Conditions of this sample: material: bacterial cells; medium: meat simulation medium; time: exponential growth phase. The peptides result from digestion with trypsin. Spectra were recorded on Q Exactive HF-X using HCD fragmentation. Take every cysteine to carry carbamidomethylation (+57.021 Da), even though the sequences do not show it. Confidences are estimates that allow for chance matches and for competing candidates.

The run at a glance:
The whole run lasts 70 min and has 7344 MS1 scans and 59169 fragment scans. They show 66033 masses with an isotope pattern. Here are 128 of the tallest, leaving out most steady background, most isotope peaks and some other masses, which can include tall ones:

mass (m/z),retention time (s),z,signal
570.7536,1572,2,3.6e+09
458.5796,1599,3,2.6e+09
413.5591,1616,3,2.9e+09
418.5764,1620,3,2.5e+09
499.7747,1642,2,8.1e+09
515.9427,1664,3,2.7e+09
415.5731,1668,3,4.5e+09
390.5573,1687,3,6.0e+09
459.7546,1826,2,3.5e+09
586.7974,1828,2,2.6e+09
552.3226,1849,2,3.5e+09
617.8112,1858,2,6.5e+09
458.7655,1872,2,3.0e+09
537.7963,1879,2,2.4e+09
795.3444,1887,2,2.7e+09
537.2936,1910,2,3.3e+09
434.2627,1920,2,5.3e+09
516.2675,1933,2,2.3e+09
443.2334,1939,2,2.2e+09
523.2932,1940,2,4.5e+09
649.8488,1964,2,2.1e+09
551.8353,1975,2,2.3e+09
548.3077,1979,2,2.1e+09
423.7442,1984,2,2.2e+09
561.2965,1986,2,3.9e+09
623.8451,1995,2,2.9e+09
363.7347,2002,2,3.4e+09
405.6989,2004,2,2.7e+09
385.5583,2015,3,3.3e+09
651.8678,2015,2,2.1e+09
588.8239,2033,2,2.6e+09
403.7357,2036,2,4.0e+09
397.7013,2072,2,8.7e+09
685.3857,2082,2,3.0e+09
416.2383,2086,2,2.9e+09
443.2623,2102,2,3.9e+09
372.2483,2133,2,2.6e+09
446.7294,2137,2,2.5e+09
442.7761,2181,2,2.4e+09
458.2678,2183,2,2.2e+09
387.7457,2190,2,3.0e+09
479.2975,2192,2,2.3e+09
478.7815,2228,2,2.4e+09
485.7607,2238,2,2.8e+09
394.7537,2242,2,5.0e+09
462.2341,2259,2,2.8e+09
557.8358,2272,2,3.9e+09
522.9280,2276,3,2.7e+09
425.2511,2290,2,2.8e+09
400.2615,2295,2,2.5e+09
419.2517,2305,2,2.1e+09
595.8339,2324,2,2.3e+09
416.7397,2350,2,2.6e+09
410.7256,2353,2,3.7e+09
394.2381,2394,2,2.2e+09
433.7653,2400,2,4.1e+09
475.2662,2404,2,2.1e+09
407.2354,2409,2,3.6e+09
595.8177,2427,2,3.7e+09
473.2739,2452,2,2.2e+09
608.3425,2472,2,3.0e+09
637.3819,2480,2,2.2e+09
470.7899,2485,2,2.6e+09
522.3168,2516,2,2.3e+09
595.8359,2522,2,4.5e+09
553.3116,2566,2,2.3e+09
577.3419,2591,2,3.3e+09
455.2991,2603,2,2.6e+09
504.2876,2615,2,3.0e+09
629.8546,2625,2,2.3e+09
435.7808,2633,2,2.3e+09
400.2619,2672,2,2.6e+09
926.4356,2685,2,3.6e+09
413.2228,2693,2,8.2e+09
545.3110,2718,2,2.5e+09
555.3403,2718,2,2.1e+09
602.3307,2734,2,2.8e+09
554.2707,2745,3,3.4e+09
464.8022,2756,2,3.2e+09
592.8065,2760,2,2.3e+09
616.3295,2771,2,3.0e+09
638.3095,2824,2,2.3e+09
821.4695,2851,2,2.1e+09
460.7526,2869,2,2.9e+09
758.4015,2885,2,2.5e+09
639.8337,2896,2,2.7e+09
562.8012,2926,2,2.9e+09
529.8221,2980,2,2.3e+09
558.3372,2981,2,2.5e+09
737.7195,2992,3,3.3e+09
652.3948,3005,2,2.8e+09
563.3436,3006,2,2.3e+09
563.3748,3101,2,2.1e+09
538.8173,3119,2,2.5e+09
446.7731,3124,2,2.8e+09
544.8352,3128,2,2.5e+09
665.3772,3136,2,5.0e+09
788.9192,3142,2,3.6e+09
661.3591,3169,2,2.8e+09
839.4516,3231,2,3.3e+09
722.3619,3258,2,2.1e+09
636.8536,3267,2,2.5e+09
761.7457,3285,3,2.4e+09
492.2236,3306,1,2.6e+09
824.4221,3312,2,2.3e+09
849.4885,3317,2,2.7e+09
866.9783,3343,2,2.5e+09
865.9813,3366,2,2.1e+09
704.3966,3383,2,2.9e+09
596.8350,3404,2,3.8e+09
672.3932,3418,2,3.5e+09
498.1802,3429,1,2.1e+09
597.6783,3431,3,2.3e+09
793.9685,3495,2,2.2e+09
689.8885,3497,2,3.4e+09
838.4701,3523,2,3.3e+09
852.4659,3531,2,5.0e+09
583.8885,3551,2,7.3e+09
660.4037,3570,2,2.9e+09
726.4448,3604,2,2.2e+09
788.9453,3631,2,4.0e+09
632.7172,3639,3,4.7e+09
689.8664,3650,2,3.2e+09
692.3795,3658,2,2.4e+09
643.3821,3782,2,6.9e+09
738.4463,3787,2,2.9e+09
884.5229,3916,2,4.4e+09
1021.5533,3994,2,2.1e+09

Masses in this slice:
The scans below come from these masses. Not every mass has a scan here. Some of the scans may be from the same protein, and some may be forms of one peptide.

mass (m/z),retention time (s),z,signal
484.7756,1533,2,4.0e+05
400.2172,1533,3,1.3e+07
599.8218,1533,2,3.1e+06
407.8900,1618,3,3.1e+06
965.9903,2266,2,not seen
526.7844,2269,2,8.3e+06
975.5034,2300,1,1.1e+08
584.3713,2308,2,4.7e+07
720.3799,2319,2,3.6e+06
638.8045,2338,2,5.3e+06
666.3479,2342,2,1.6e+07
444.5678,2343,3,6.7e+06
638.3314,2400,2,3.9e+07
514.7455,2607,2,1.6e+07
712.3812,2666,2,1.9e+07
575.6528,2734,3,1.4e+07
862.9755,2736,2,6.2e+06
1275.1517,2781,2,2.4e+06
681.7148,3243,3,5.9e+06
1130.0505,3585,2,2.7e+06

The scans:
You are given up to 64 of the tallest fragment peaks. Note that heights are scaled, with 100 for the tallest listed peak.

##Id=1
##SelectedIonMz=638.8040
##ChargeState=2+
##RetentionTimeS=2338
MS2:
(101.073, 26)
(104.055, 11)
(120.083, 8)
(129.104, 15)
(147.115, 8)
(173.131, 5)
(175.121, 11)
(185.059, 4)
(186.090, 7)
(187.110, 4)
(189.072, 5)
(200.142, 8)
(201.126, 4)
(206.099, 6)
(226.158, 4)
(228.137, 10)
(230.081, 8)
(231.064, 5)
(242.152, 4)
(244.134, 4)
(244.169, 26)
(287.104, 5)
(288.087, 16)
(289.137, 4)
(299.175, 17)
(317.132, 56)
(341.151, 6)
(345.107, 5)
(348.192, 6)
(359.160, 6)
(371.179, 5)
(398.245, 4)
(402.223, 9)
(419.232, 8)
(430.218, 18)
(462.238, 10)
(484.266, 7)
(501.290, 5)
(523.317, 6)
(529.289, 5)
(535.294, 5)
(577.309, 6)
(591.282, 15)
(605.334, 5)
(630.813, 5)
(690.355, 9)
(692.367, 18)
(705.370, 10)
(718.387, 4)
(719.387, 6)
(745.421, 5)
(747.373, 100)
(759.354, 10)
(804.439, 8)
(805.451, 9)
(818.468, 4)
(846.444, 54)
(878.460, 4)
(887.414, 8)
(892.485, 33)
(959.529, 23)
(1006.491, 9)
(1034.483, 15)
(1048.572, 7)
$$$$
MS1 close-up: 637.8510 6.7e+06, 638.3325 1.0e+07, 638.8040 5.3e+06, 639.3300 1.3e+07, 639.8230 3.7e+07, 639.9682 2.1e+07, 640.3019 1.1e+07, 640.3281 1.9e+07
Peptide call: DNDQVQMDALK
Confidence: 0.90
Explained peaks: Imm-Q = 101.073, Imm-M = 104.055, y_1-H2O = 129.104, y_1 = 147.115, b_2 = 230.081, b_3 = 345.107, y_5 = 577.309, y_6 = 705.370, y_7 = 804.439
Another precursor seems to contribute: MGQLVGVEASER (2+), giving y_1 = 175.121, b_2 = 189.072, b_3 = 317.132, b_4 = 430.218, y_4 = 462.238, b_5 = 529.289, y_5 = 591.282, y_6 = 690.355, y_7 = 747.373, y_8 = 846.444, y_9 = 959.529

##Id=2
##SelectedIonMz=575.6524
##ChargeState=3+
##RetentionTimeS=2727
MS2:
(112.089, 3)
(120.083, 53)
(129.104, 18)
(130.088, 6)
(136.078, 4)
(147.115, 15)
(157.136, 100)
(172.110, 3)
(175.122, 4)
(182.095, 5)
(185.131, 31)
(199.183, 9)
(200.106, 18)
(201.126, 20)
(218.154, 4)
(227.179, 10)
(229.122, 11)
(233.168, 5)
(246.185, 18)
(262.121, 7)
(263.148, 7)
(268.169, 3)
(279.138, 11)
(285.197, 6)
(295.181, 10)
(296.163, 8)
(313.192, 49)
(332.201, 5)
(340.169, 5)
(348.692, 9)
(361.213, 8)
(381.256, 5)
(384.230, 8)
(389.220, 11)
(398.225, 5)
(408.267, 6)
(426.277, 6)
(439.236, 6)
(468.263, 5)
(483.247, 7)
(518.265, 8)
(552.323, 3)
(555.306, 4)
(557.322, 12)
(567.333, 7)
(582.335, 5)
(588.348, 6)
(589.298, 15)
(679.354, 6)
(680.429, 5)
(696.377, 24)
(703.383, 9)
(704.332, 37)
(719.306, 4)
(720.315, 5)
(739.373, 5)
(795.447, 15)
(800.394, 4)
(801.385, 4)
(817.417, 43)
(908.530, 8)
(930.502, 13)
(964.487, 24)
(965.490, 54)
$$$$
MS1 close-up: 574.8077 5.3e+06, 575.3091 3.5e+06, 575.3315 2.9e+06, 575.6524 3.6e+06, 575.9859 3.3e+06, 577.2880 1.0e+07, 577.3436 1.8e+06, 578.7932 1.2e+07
Peptide call: DIKPQNVLIDAEGNAK
Confidence: 0.99
Explained peaks: y_1-H2O = 129.104, y_1-NH3 = 130.088, y_1 = 147.115, a_2 = 201.126, y_2 = 218.154, b_2 = 229.122, y_3 = 332.201, int. PQN = 340.169, b_6++ = 348.692, y_4 = 389.220, b_7++ = 398.225, int. PQNV = 439.236, int. KPQN = 468.263, y_5 = 518.265, int. PQNVL = 552.323, b_5 = 582.335, y_6 = 589.298, b_6-NH3 = 679.354, b_6 = 696.377, y_7 = 704.332, b_7 = 795.447, y_8-NH3 = 800.394, y_8 = 817.417, b_8 = 908.530, y_9 = 930.502

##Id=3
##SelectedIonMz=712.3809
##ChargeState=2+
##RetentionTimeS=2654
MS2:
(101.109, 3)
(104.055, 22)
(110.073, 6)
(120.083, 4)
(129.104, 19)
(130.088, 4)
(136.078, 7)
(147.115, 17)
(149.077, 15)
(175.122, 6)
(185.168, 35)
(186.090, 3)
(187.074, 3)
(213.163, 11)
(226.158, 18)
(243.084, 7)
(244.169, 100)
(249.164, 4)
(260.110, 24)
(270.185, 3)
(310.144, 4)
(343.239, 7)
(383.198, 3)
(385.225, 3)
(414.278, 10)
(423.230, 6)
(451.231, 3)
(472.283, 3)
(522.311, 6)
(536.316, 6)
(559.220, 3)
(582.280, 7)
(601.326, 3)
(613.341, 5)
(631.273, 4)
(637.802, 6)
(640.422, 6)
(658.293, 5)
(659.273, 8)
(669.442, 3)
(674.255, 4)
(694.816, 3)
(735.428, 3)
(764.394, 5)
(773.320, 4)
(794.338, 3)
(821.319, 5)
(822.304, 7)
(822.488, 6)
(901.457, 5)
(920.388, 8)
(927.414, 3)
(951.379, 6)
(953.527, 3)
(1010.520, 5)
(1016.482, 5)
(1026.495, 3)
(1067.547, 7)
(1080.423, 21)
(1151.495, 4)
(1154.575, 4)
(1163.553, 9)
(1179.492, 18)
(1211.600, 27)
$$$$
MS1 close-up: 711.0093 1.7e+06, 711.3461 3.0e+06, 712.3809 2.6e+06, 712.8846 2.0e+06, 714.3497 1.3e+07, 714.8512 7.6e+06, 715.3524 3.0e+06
Peptide call: VIGSGGMSNVYLAR
Confidence: 0.99
Explained peaks: Imm-M = 104.055, Imm-Y = 136.078, y_1 = 175.122, a_2 = 185.168, b_2 = 213.163, b_3 = 270.185, y_4 = 522.311, y_6 = 735.428, y_9 = 1010.520, y_10 = 1067.547, y_11 = 1154.575, y_12 = 1211.600

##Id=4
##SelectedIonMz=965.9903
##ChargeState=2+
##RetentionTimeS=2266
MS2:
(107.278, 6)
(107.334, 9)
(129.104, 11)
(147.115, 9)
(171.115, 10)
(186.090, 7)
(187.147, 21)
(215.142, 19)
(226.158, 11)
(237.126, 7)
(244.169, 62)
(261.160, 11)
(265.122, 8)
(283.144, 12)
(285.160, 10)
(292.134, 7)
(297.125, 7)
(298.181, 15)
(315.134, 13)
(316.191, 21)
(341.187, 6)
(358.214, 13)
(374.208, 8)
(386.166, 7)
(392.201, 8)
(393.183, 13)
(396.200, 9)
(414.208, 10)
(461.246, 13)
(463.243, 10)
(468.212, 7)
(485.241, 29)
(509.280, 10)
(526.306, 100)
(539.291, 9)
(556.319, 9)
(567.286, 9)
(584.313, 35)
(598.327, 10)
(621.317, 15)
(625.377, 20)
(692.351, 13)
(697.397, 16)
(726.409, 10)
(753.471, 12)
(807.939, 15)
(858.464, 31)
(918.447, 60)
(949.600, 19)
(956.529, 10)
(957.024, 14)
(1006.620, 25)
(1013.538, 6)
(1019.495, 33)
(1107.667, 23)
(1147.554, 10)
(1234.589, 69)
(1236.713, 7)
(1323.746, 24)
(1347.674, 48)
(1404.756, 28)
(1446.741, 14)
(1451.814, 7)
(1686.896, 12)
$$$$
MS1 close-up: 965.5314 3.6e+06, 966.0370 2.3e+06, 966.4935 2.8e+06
Peptide call: VAEGQVISQTPEAGTAMNK
Confidence: 0.99
Explained peaks: y_1-H2O = 129.104, y_1 = 147.115, b_2 = 171.115, y_2 = 261.160, int. GQV = 285.160, int. EGQ-H2O = 297.125, int. EGQ = 315.134, y_3 = 392.201, y_4 = 463.243, b_5-NH3 = 468.212, b_5 = 485.241, a_6 = 556.319, b_6-NH3 = 567.286, b_6 = 584.313, y_7 = 692.351, b_7 = 697.397, y_9 = 918.447, b_10 = 1013.538, y_10 = 1019.495, y_11 = 1147.554, y_12 = 1234.589, y_13 = 1347.674, y_14 = 1446.741
Another precursor seems to contribute: TITYQSETGPVKVPANPK (2+), giving b_2 = 215.142, y_2 = 244.169, b_3 = 316.191, y_3 = 358.214, y_5 = 526.306, y_6 = 625.377, y_7 = 753.471, y_9 = 949.600, y_10 = 1006.620, y_11 = 1107.667, y_12 = 1236.713, y_13 = 1323.746, b_13 = 1404.756, b_16 = 1686.896

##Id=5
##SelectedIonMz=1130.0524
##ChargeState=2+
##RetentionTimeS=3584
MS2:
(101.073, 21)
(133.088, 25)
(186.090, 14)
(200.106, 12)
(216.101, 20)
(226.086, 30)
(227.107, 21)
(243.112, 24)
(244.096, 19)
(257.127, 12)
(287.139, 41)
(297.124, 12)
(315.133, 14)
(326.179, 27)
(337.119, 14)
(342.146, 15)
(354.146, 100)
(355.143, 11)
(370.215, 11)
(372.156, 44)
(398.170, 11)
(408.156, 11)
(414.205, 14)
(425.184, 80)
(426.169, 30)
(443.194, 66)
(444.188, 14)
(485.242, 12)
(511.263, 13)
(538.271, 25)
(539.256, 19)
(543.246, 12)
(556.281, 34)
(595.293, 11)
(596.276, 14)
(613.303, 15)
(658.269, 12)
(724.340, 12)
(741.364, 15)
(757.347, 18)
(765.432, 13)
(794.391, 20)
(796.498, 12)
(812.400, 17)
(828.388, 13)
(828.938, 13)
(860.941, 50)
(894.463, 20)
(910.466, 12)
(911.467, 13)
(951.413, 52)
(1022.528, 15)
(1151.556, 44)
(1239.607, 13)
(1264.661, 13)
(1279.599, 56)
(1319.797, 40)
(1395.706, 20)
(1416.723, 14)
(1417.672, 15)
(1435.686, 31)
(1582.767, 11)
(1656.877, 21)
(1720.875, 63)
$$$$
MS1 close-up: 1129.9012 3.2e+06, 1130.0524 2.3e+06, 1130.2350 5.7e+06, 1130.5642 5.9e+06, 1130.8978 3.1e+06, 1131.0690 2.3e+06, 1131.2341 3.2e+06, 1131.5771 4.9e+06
Peptide call: SQAIEFFGVGASLPTCMEASR selected as M+1
Confidence: 0.70
Explained peaks: Imm-Q = 101.073, b_2 = 216.101, b_3 = 287.139, b_5-H2O = 511.263, y_8 = 951.413, y_12 = 1279.599, y_14-H2O = 1417.672, y_14 = 1435.686, y_15 = 1582.767

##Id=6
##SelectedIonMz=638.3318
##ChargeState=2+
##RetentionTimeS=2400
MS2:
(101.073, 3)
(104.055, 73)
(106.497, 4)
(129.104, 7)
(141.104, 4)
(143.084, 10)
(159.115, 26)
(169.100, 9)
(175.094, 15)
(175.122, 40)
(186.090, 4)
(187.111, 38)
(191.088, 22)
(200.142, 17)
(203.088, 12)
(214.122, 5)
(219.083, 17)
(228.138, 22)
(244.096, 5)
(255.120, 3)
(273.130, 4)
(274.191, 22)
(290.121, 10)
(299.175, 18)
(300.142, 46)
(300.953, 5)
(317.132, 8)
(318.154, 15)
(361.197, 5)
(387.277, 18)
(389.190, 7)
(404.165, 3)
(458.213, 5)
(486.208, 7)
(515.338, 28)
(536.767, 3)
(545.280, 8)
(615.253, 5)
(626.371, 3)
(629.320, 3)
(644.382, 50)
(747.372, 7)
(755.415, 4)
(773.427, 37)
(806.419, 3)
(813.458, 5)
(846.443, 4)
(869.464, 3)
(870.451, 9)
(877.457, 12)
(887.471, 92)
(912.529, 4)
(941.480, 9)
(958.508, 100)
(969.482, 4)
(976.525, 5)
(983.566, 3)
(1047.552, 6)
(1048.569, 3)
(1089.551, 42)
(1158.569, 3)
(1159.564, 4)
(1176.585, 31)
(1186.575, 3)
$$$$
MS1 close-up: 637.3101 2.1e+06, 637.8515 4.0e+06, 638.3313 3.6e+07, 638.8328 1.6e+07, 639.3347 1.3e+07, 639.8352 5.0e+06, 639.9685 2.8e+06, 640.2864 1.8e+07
Peptide call: VSMANEEQLVR
Confidence: 0.99
Explained peaks: Imm-Q = 101.073, Imm-M = 104.055, a_2 = 159.115, b_2-H2O = 169.100, int. MA-CO = 175.094, y_1 = 175.122, int. AN = 186.090, b_2 = 187.111, int. SM-CO = 191.088, int. MA = 203.088, int. SM = 219.083, int. NE = 244.096, y_2 = 274.191, int. SMA = 290.121, b_3-H2O = 300.142, int. MAN = 317.132, b_3 = 318.154, a_4 = 361.197, y_3 = 387.277, b_4 = 389.190, int. SMAN = 404.165, b_5-NH3 = 486.208, y_4 = 515.338, y_9-NH3++ = 536.767, y_9++ = 545.280, b_6-NH3 = 615.253, y_5-H2O = 626.371, prec-H2O++ = 629.320, y_5 = 644.382, y_6-H2O = 755.415, y_6 = 773.427, y_7-H2O = 869.464, y_7-NH3 = 870.451, y_7 = 887.471, y_8-NH3 = 941.480, y_8 = 958.508, y_9 = 1089.551, y_10-H2O = 1158.569, y_10-NH3 = 1159.564, y_10 = 1176.585

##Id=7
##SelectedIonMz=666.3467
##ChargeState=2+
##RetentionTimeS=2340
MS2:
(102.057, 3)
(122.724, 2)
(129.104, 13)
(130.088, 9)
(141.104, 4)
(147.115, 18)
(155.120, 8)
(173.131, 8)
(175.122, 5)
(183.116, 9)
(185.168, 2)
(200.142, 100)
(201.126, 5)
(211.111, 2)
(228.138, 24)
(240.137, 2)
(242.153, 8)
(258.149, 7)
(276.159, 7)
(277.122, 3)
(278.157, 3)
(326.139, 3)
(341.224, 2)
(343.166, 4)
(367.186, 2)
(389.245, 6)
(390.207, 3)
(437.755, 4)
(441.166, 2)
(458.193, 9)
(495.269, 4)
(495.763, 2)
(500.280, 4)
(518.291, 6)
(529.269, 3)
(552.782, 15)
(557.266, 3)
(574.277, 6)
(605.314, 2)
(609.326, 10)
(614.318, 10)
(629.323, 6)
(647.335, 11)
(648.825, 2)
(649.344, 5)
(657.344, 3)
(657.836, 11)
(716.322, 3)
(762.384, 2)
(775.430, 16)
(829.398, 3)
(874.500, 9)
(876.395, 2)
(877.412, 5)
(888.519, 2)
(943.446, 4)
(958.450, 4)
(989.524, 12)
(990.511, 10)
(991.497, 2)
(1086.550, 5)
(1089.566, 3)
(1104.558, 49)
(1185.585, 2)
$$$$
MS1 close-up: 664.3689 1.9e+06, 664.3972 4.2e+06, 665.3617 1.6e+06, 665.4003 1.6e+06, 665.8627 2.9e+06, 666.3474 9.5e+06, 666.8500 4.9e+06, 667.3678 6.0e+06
Peptide call: NIDDVKEELEK
Confidence: 0.99
Explained peaks: Imm-E = 102.057, y_1-H2O = 129.104, y_1-NH3 = 130.088, y_1 = 147.115, a_2 = 200.142, b_2-NH3 = 211.111, b_2 = 228.138, y_2-H2O = 258.149, y_2 = 276.159, b_3-NH3 = 326.139, b_3 = 343.166, y_3 = 389.245, y_7++ = 437.755, b_4-NH3 = 441.166, b_4 = 458.193, y_8++ = 495.269, y_4-H2O = 500.280, y_4 = 518.291, a_5 = 529.269, y_9++ = 552.782, b_5 = 557.266, y_10++ = 609.326, y_5-H2O = 629.323, y_5 = 647.335, prec-H2O++ = 657.344, prec-NH3++ = 657.836, y_6 = 775.430, y_7 = 874.500, b_8 = 943.446, y_8 = 989.524, y_9-H2O = 1086.550, y_9 = 1104.558, b_10 = 1185.585

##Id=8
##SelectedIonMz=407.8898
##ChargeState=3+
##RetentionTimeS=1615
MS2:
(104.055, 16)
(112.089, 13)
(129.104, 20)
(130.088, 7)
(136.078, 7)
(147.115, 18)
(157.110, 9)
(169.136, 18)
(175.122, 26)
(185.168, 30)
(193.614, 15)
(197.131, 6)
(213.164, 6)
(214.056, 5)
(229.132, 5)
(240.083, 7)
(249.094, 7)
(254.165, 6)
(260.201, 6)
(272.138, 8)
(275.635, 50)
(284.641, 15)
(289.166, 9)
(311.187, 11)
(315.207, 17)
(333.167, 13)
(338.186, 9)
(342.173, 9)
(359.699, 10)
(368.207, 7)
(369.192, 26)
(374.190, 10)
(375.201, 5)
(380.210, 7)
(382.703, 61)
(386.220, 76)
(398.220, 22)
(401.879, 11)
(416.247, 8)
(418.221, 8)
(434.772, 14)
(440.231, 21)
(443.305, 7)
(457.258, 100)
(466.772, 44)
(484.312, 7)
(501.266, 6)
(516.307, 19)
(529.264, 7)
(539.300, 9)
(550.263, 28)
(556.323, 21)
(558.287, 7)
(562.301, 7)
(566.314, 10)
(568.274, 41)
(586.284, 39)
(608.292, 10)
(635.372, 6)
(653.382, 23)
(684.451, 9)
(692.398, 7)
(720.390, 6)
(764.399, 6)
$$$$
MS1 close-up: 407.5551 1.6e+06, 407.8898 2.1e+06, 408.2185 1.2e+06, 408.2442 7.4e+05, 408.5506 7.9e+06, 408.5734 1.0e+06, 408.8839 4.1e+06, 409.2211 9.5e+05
Peptide call: EDVLEKAFNR selected as M+1
Confidence: 0.45
Explained peaks: Imm-R-NH3 = 112.089, y_1-H2O = 157.110, y_1 = 175.122, y_2-NH3 = 272.138, y_2 = 289.166, prec-NH3+++ = 401.879, a_5 = 558.287, b_5-H2O = 568.274, b_5 = 586.284, y_5 = 635.372

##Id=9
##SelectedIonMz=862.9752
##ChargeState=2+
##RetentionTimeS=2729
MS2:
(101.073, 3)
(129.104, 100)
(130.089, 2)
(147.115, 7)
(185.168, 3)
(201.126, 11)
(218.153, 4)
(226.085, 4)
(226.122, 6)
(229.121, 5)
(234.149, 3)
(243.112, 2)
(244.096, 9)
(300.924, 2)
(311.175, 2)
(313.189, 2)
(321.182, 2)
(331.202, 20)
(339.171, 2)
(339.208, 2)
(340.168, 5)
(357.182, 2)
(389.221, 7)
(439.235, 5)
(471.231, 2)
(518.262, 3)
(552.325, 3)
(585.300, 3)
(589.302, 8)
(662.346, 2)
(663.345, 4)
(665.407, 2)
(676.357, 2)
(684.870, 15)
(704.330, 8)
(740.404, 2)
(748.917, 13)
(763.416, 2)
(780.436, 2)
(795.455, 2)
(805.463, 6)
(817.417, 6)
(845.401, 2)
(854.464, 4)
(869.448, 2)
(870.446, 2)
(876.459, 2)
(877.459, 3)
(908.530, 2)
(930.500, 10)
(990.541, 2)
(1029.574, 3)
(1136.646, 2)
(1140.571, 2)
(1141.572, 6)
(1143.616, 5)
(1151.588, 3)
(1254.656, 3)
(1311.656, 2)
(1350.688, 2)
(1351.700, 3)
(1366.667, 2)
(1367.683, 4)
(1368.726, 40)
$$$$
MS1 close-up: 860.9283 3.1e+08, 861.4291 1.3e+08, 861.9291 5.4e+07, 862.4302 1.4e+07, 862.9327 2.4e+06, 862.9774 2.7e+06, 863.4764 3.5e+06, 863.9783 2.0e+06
The same neutral mass as scan 2, in a different charge state and at about the same time. Recurring here: that scan's y_1, y_2, y_4, y_5, y_6, y_7, y_8 and y_9.
Peptide call: DIKPQNVLIDAEGNAK
Confidence: 0.99
Explained peaks: Imm-Q = 101.073, y_1-H2O = 129.104, y_1-NH3 = 130.089, y_1 = 147.115, a_2 = 201.126, y_2 = 218.153, int. PQ = 226.122, b_2 = 229.121, int. QN = 243.112, b_3-H2O = 339.208, int. PQN = 340.168, y_4 = 389.221, int. PQNV = 439.235, y_5 = 518.262, int. PQNVL = 552.325, y_6 = 589.302, int. PQNVLI = 665.407, y_13-NH3++ = 676.357, y_13++ = 684.870, y_7 = 704.330, y_14-NH3++ = 740.404, y_14++ = 748.917, b_7 = 795.455, y_15++ = 805.463, y_8 = 817.417, prec-NH3++ = 854.464, b_8 = 908.530, y_9 = 930.500, y_10 = 1029.574, b_10 = 1136.646, y_11 = 1143.616, y_12-NH3 = 1254.656, y_13-NH3 = 1351.700, y_13 = 1368.726

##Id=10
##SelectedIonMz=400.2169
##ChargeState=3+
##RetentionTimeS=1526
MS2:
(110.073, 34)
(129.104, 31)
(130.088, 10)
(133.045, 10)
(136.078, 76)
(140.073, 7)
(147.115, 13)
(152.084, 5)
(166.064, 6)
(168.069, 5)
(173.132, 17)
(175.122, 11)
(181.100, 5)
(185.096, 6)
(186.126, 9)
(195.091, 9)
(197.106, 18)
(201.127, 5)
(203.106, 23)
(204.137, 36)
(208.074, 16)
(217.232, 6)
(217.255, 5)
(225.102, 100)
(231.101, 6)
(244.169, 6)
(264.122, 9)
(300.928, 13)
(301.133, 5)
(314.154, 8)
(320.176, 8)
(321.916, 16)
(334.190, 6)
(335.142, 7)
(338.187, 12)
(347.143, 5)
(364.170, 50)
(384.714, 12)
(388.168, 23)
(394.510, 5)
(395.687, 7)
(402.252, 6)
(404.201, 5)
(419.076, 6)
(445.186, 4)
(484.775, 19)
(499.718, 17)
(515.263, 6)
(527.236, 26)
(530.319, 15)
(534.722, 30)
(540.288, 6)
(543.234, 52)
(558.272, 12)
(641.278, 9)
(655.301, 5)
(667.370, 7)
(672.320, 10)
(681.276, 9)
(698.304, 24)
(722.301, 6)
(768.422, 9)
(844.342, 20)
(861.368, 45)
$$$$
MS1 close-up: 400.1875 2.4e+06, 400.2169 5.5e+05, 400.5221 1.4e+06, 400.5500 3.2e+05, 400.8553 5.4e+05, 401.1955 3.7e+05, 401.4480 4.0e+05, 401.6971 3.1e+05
Peptide call: TESLTHQVQR
Confidence: 0.90
Explained peaks: Imm-H = 110.073, y_1 = 175.122, a_2 = 203.106, b_2 = 231.101, y_5++ = 334.190, y_6++ = 384.714, y_3 = 402.252, y_8++ = 484.775, y_9-H2O++ = 540.288, y_5 = 667.370, y_6 = 768.422
Another precursor seems to contribute: LSHYGNYCGK (3+), giving y_1 = 147.115, b_2 = 201.127, y_2 = 204.137, b_3 = 338.187, y_3 = 364.170, y_4 = 527.236, b_5 = 558.272, y_5 = 641.278, b_6 = 672.320, y_6 = 698.304, y_7 = 861.368

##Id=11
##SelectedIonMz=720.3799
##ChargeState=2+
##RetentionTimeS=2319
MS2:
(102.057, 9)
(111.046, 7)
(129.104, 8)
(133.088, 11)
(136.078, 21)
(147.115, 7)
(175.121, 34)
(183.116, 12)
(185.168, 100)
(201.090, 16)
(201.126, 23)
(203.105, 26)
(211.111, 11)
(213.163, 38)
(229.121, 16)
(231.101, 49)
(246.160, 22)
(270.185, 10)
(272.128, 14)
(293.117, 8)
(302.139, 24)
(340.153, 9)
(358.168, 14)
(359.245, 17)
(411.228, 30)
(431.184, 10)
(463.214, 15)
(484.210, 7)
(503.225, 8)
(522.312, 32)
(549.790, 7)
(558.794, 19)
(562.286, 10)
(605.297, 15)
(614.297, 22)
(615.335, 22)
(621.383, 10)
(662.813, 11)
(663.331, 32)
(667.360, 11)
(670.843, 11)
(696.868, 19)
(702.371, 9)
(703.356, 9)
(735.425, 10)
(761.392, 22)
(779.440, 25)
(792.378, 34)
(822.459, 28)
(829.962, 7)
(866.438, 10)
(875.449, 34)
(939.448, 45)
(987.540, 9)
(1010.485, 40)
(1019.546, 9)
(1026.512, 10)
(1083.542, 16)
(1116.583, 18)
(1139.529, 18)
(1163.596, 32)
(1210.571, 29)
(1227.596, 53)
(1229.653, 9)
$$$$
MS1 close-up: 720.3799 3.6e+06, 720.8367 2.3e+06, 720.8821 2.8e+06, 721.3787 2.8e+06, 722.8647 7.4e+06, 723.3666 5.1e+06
Relative to scan 3, this peptide measures about 16.00 Da heavier. The peaks in common include scan 3's b_2, b_3, y_1, y_4 and y_6. Shifted by that mass: that scan's y_9 to 1026.512, y_10 to 1083.542, y_12 to 1227.596.
Peptide call: VIGSGGM(ox)SNVYLAR
Confidence: 0.99
Explained peaks: Imm-Y = 136.078, y_1 = 175.121, a_2 = 185.168, b_2 = 213.163, y_2 = 246.160, b_3 = 270.185, y_3 = 359.245, y_4 = 522.312, y_12-H2O++ = 605.297, y_12++ = 614.297, y_5 = 621.383, y_13++ = 670.843, y_6 = 735.425, y_7 = 822.459, y_10-CH4SO = 1019.546, y_9 = 1026.512, y_10 = 1083.542, y_12-CH4SO = 1163.596, y_12-NH3 = 1210.571, y_12 = 1227.596
Another precursor seems to contribute: TEAEAFETVCQR (2+), giving b_2 = 231.101, b_3 = 302.139, b_4 = 431.184, y_3 = 463.214, y_4 = 562.286, y_5 = 663.331, y_6 = 792.378, y_7 = 939.448, y_8 = 1010.485, y_9 = 1139.529

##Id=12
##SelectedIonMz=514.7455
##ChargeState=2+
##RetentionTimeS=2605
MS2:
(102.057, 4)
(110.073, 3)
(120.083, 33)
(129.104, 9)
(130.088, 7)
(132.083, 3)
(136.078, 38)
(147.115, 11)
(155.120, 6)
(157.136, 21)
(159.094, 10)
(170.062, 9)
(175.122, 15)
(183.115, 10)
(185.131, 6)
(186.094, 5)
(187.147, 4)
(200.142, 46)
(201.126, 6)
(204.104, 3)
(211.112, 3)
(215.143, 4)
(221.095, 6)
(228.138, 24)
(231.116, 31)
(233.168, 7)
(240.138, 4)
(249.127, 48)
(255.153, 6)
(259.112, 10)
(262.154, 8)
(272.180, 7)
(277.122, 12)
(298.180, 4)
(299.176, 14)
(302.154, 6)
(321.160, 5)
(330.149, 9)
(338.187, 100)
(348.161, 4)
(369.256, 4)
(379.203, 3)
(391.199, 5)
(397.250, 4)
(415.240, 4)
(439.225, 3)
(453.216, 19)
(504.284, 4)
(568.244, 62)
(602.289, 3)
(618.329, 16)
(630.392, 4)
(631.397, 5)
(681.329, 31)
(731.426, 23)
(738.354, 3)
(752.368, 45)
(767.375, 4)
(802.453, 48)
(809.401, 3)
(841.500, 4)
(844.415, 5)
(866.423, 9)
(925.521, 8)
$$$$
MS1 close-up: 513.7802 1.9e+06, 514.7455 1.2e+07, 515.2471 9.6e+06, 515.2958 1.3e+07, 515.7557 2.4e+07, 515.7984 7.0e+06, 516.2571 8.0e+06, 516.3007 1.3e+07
Peptide call: EFAIDDYR
Confidence: 0.99
Explained peaks: a_1 = 102.057, Imm-F = 120.083, Imm-Y = 136.078, int. AI-CO = 157.136, y_1 = 175.122, int. AI = 185.131, a_2 = 249.127, b_2-H2O = 259.112, b_2 = 277.122, y_2-NH3 = 321.160, b_3-H2O = 330.149, y_2 = 338.187, b_3 = 348.161, y_3 = 453.216, y_4 = 568.244, y_5 = 681.329, y_6 = 752.368
Another precursor seems to contribute: NLALNIESR (2+), giving b_2 = 228.138, y_2 = 262.154, b_3 = 299.176, y_3 = 391.199, y_4 = 504.284, y_5 = 618.329, y_7 = 802.453

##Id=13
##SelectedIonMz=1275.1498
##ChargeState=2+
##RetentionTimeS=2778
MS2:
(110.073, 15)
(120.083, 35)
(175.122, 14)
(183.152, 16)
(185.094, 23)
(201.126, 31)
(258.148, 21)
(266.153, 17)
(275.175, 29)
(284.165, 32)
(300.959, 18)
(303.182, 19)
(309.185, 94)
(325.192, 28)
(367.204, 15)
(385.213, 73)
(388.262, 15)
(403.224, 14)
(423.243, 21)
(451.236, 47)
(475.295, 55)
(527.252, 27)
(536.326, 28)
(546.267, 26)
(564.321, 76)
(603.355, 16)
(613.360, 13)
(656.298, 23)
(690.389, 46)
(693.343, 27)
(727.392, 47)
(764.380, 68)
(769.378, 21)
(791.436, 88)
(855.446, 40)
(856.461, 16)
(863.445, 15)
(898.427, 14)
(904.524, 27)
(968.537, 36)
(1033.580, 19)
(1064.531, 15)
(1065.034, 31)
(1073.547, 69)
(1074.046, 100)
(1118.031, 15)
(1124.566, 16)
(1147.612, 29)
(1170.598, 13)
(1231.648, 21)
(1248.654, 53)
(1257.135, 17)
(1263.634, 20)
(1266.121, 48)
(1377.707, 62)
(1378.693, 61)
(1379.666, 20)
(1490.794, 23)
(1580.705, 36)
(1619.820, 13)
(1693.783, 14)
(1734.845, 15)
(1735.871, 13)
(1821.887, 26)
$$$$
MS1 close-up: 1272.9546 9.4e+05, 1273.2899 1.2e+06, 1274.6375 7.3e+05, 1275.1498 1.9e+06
Peptide call: VTTTPINSDEIETNEITSQSIQK selected as M+1
Confidence: 0.55
Other candidates: VTTTPIN(deam)SDEIETNEITSQSIQK (prob. 0.40)
Explained peaks (best match): b_2 = 201.126, y_2-NH3 = 258.148, y_2 = 275.175, b_3-H2O = 284.165, int. PIN = 325.192, b_4-H2O = 385.213, y_3 = 388.262, b_4 = 403.224, y_4 = 475.295, int. PINSD = 527.252, y_5 = 603.355, b_6 = 613.360, int. PINSDE = 656.298, y_6 = 690.389, y_7 = 791.436, y_8 = 904.524, y_19-H2O++ = 1064.531, y_19-NH3++ = 1065.034, y_19++ = 1073.547, y_19++ iso1 = 1074.046, y_10 = 1147.612, y_11 = 1248.654, y_12 = 1377.707, y_13 = 1490.794, y_14 = 1619.820, y_16 = 1821.887

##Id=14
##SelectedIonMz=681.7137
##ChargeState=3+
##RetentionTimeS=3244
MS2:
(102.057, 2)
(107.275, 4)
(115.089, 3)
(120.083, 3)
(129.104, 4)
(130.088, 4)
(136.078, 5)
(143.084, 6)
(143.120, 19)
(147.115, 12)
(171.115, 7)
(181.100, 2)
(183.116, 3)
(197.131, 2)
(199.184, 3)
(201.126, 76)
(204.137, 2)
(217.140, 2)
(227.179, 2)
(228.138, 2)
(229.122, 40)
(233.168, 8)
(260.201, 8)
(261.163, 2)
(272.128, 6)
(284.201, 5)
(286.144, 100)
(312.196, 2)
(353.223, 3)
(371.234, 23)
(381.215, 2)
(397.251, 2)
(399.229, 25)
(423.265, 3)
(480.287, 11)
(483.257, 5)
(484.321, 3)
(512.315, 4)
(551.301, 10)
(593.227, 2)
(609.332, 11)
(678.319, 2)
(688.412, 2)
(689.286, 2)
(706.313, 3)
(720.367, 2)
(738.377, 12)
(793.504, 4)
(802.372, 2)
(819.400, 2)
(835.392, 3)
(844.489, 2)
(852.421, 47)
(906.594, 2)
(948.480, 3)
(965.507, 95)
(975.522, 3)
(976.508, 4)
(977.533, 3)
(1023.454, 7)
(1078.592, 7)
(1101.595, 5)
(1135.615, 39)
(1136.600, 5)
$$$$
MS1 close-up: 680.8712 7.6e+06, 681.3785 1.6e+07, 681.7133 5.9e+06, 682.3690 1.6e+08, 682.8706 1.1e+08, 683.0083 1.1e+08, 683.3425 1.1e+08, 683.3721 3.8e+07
Peptide call: unassigned

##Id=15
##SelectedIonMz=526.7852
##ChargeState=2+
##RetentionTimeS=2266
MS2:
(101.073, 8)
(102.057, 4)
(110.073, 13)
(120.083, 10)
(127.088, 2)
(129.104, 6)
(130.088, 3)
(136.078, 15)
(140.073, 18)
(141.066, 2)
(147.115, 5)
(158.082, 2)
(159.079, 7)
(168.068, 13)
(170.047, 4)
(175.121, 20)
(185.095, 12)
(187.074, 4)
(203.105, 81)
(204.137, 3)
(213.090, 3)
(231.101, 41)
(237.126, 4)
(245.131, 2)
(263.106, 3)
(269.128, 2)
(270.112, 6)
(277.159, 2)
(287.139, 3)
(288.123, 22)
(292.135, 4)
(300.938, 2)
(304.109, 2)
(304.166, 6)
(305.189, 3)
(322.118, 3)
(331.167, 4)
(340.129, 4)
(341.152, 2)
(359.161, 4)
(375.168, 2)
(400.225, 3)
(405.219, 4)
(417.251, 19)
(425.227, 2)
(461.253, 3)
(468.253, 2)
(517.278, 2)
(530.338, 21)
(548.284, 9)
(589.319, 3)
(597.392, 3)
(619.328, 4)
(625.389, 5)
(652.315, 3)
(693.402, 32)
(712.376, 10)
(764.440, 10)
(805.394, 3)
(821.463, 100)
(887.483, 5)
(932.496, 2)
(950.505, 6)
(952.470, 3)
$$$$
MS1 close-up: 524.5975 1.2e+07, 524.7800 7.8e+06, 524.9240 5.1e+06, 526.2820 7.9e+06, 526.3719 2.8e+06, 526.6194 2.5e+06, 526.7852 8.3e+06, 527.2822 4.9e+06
Peptide call: TEGAYIIER selected as M+1
Confidence: 0.99
Explained peaks: Imm-E = 102.057, Imm-Y = 136.078, int. EG-CO = 159.079, y_1 = 175.121, int. EG = 187.074, a_2 = 203.105, b_2-H2O = 213.090, b_2 = 231.101, b_3-H2O = 270.112, int. YI = 277.159, y_2-NH3 = 287.139, b_3 = 288.123, int. GAY = 292.135, y_2 = 304.166, a_4 = 331.167, b_4-H2O = 341.152, b_4 = 359.161, y_3-NH3 = 400.225, int. GAYI = 405.219, y_3 = 417.251, prec-H2O++ = 517.278, y_4 = 530.338, y_5 = 693.402, y_6 = 764.440, y_7 = 821.463, y_8-H2O = 932.496, y_8 = 950.505

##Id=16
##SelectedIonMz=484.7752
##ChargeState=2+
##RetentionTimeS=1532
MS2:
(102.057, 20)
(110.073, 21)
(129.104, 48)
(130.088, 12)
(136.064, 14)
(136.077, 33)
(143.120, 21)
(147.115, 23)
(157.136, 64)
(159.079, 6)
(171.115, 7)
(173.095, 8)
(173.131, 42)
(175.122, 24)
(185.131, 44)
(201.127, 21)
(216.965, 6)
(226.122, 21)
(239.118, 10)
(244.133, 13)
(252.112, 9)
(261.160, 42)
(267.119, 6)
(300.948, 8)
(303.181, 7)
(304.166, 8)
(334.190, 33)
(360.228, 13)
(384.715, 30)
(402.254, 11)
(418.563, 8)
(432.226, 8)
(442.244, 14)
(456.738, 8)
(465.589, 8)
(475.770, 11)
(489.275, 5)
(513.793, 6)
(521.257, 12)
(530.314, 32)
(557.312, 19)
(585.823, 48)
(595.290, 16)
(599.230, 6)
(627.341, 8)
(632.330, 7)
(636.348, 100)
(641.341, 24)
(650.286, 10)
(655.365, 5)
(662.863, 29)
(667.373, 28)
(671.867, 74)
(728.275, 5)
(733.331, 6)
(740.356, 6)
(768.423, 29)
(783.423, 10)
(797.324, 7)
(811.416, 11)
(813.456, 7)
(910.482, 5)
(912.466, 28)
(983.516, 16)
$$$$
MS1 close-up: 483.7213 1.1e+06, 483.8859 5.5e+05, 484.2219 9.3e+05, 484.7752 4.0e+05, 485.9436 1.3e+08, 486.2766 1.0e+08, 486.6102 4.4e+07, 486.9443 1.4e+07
Compared with scan 10, the neutral mass is about 230.09 Da lighter. The two peak together, so the shorter may have broken off the longer in the ion source. The peaks in common include scan 10's y_1, y_3, y_5, y_5++, y_6 and y_6++.
Peptide call: SLTHQVQR
Confidence: 0.99
Explained peaks: Imm-H = 110.073, a_2 = 173.131, y_1 = 175.122, b_2 = 201.127, y_2 = 303.181, y_5++ = 334.190, y_6++ = 384.715, y_3 = 402.254, prec-H2O++ = 475.770, y_4 = 530.314, y_5 = 667.373, y_6 = 768.423

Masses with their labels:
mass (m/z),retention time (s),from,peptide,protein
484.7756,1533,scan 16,SLTHQVQR,MurR/RpiR family transcriptional regulator (A0A1D2LS21)
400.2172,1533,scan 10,TESLTHQVQR,MurR/RpiR family transcriptional regulator (A0A1D2LS21)
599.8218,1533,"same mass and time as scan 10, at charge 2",TESLTHQVQR,MurR/RpiR family transcriptional regulator (A0A1D2LS21)
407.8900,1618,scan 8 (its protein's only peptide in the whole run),EDVLEKAFNR selected as M+1 (only a guess),"FAD:protein FMN transferase (A0A7Z8D0H8), if the peptide is right (rests on one peptide)"
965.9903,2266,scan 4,VAEGQVISQTPEAGTAMNK,Serine/threonine-protein kinase PrkC (A0A1D2LDL6)
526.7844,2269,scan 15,TEGAYIIER selected as M+1,Serine/threonine-protein kinase PrkC (A0A1D2LDL6)
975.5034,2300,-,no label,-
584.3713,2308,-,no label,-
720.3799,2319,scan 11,VIGSGGM(ox)SNVYLAR,Serine/threonine-protein kinase PrkC (A0A1D2LDL6)
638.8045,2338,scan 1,DNDQVQMDALK,murP
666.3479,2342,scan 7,NIDDVKEELEK,Serine/threonine-protein kinase PrkC (A0A1D2LDL6)
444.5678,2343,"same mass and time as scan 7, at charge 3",NIDDVKEELEK,Serine/threonine-protein kinase PrkC (A0A1D2LDL6)
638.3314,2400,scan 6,VSMANEEQLVR,Serine/threonine-protein kinase PrkC (A0A1D2LDL6)
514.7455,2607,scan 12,EFAIDDYR,Serine/threonine-protein kinase PrkC (A0A1D2LDL6)
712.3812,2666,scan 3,VIGSGGMSNVYLAR,Serine/threonine-protein kinase PrkC (A0A1D2LDL6)
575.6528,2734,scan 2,DIKPQNVLIDAEGNAK,Serine/threonine-protein kinase PrkC (A0A1D2LDL6)
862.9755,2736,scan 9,DIKPQNVLIDAEGNAK,Serine/threonine-protein kinase PrkC (A0A1D2LDL6)
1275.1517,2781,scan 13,VTTTPINSDEIETNEITSQSIQK selected as M+1 (uncertain),Serine/threonine-protein kinase PrkC (A0A1D2LDL6)
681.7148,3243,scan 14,no label,-
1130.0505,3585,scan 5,SQAIEFFGVGASLPTCMEASR selected as M+1 (uncertain),"MurR/RpiR family transcriptional regulator (A0A1D2LS21), if the peptide is right"

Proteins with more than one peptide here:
- Scans 2, 3, 4, 6, 7, 9, 11, 12, 13 and 15: 8 peptides of Serine/threonine-protein kinase PrkC (CNY62_11790, A0A1D2LDL6). These scans cover residues 16-29, 44-54, 134-149, 432-439, 442-452, 458-480, 536-554 and 651-659 of its 672 residues.
- Scans 10 and 16: 2 peptides of MurR/RpiR family transcriptional regulator (CNY62_00735, A0A1D2LS21). These scans cover residues 88-97 of its 259 residues. Scan 5 may belong here too.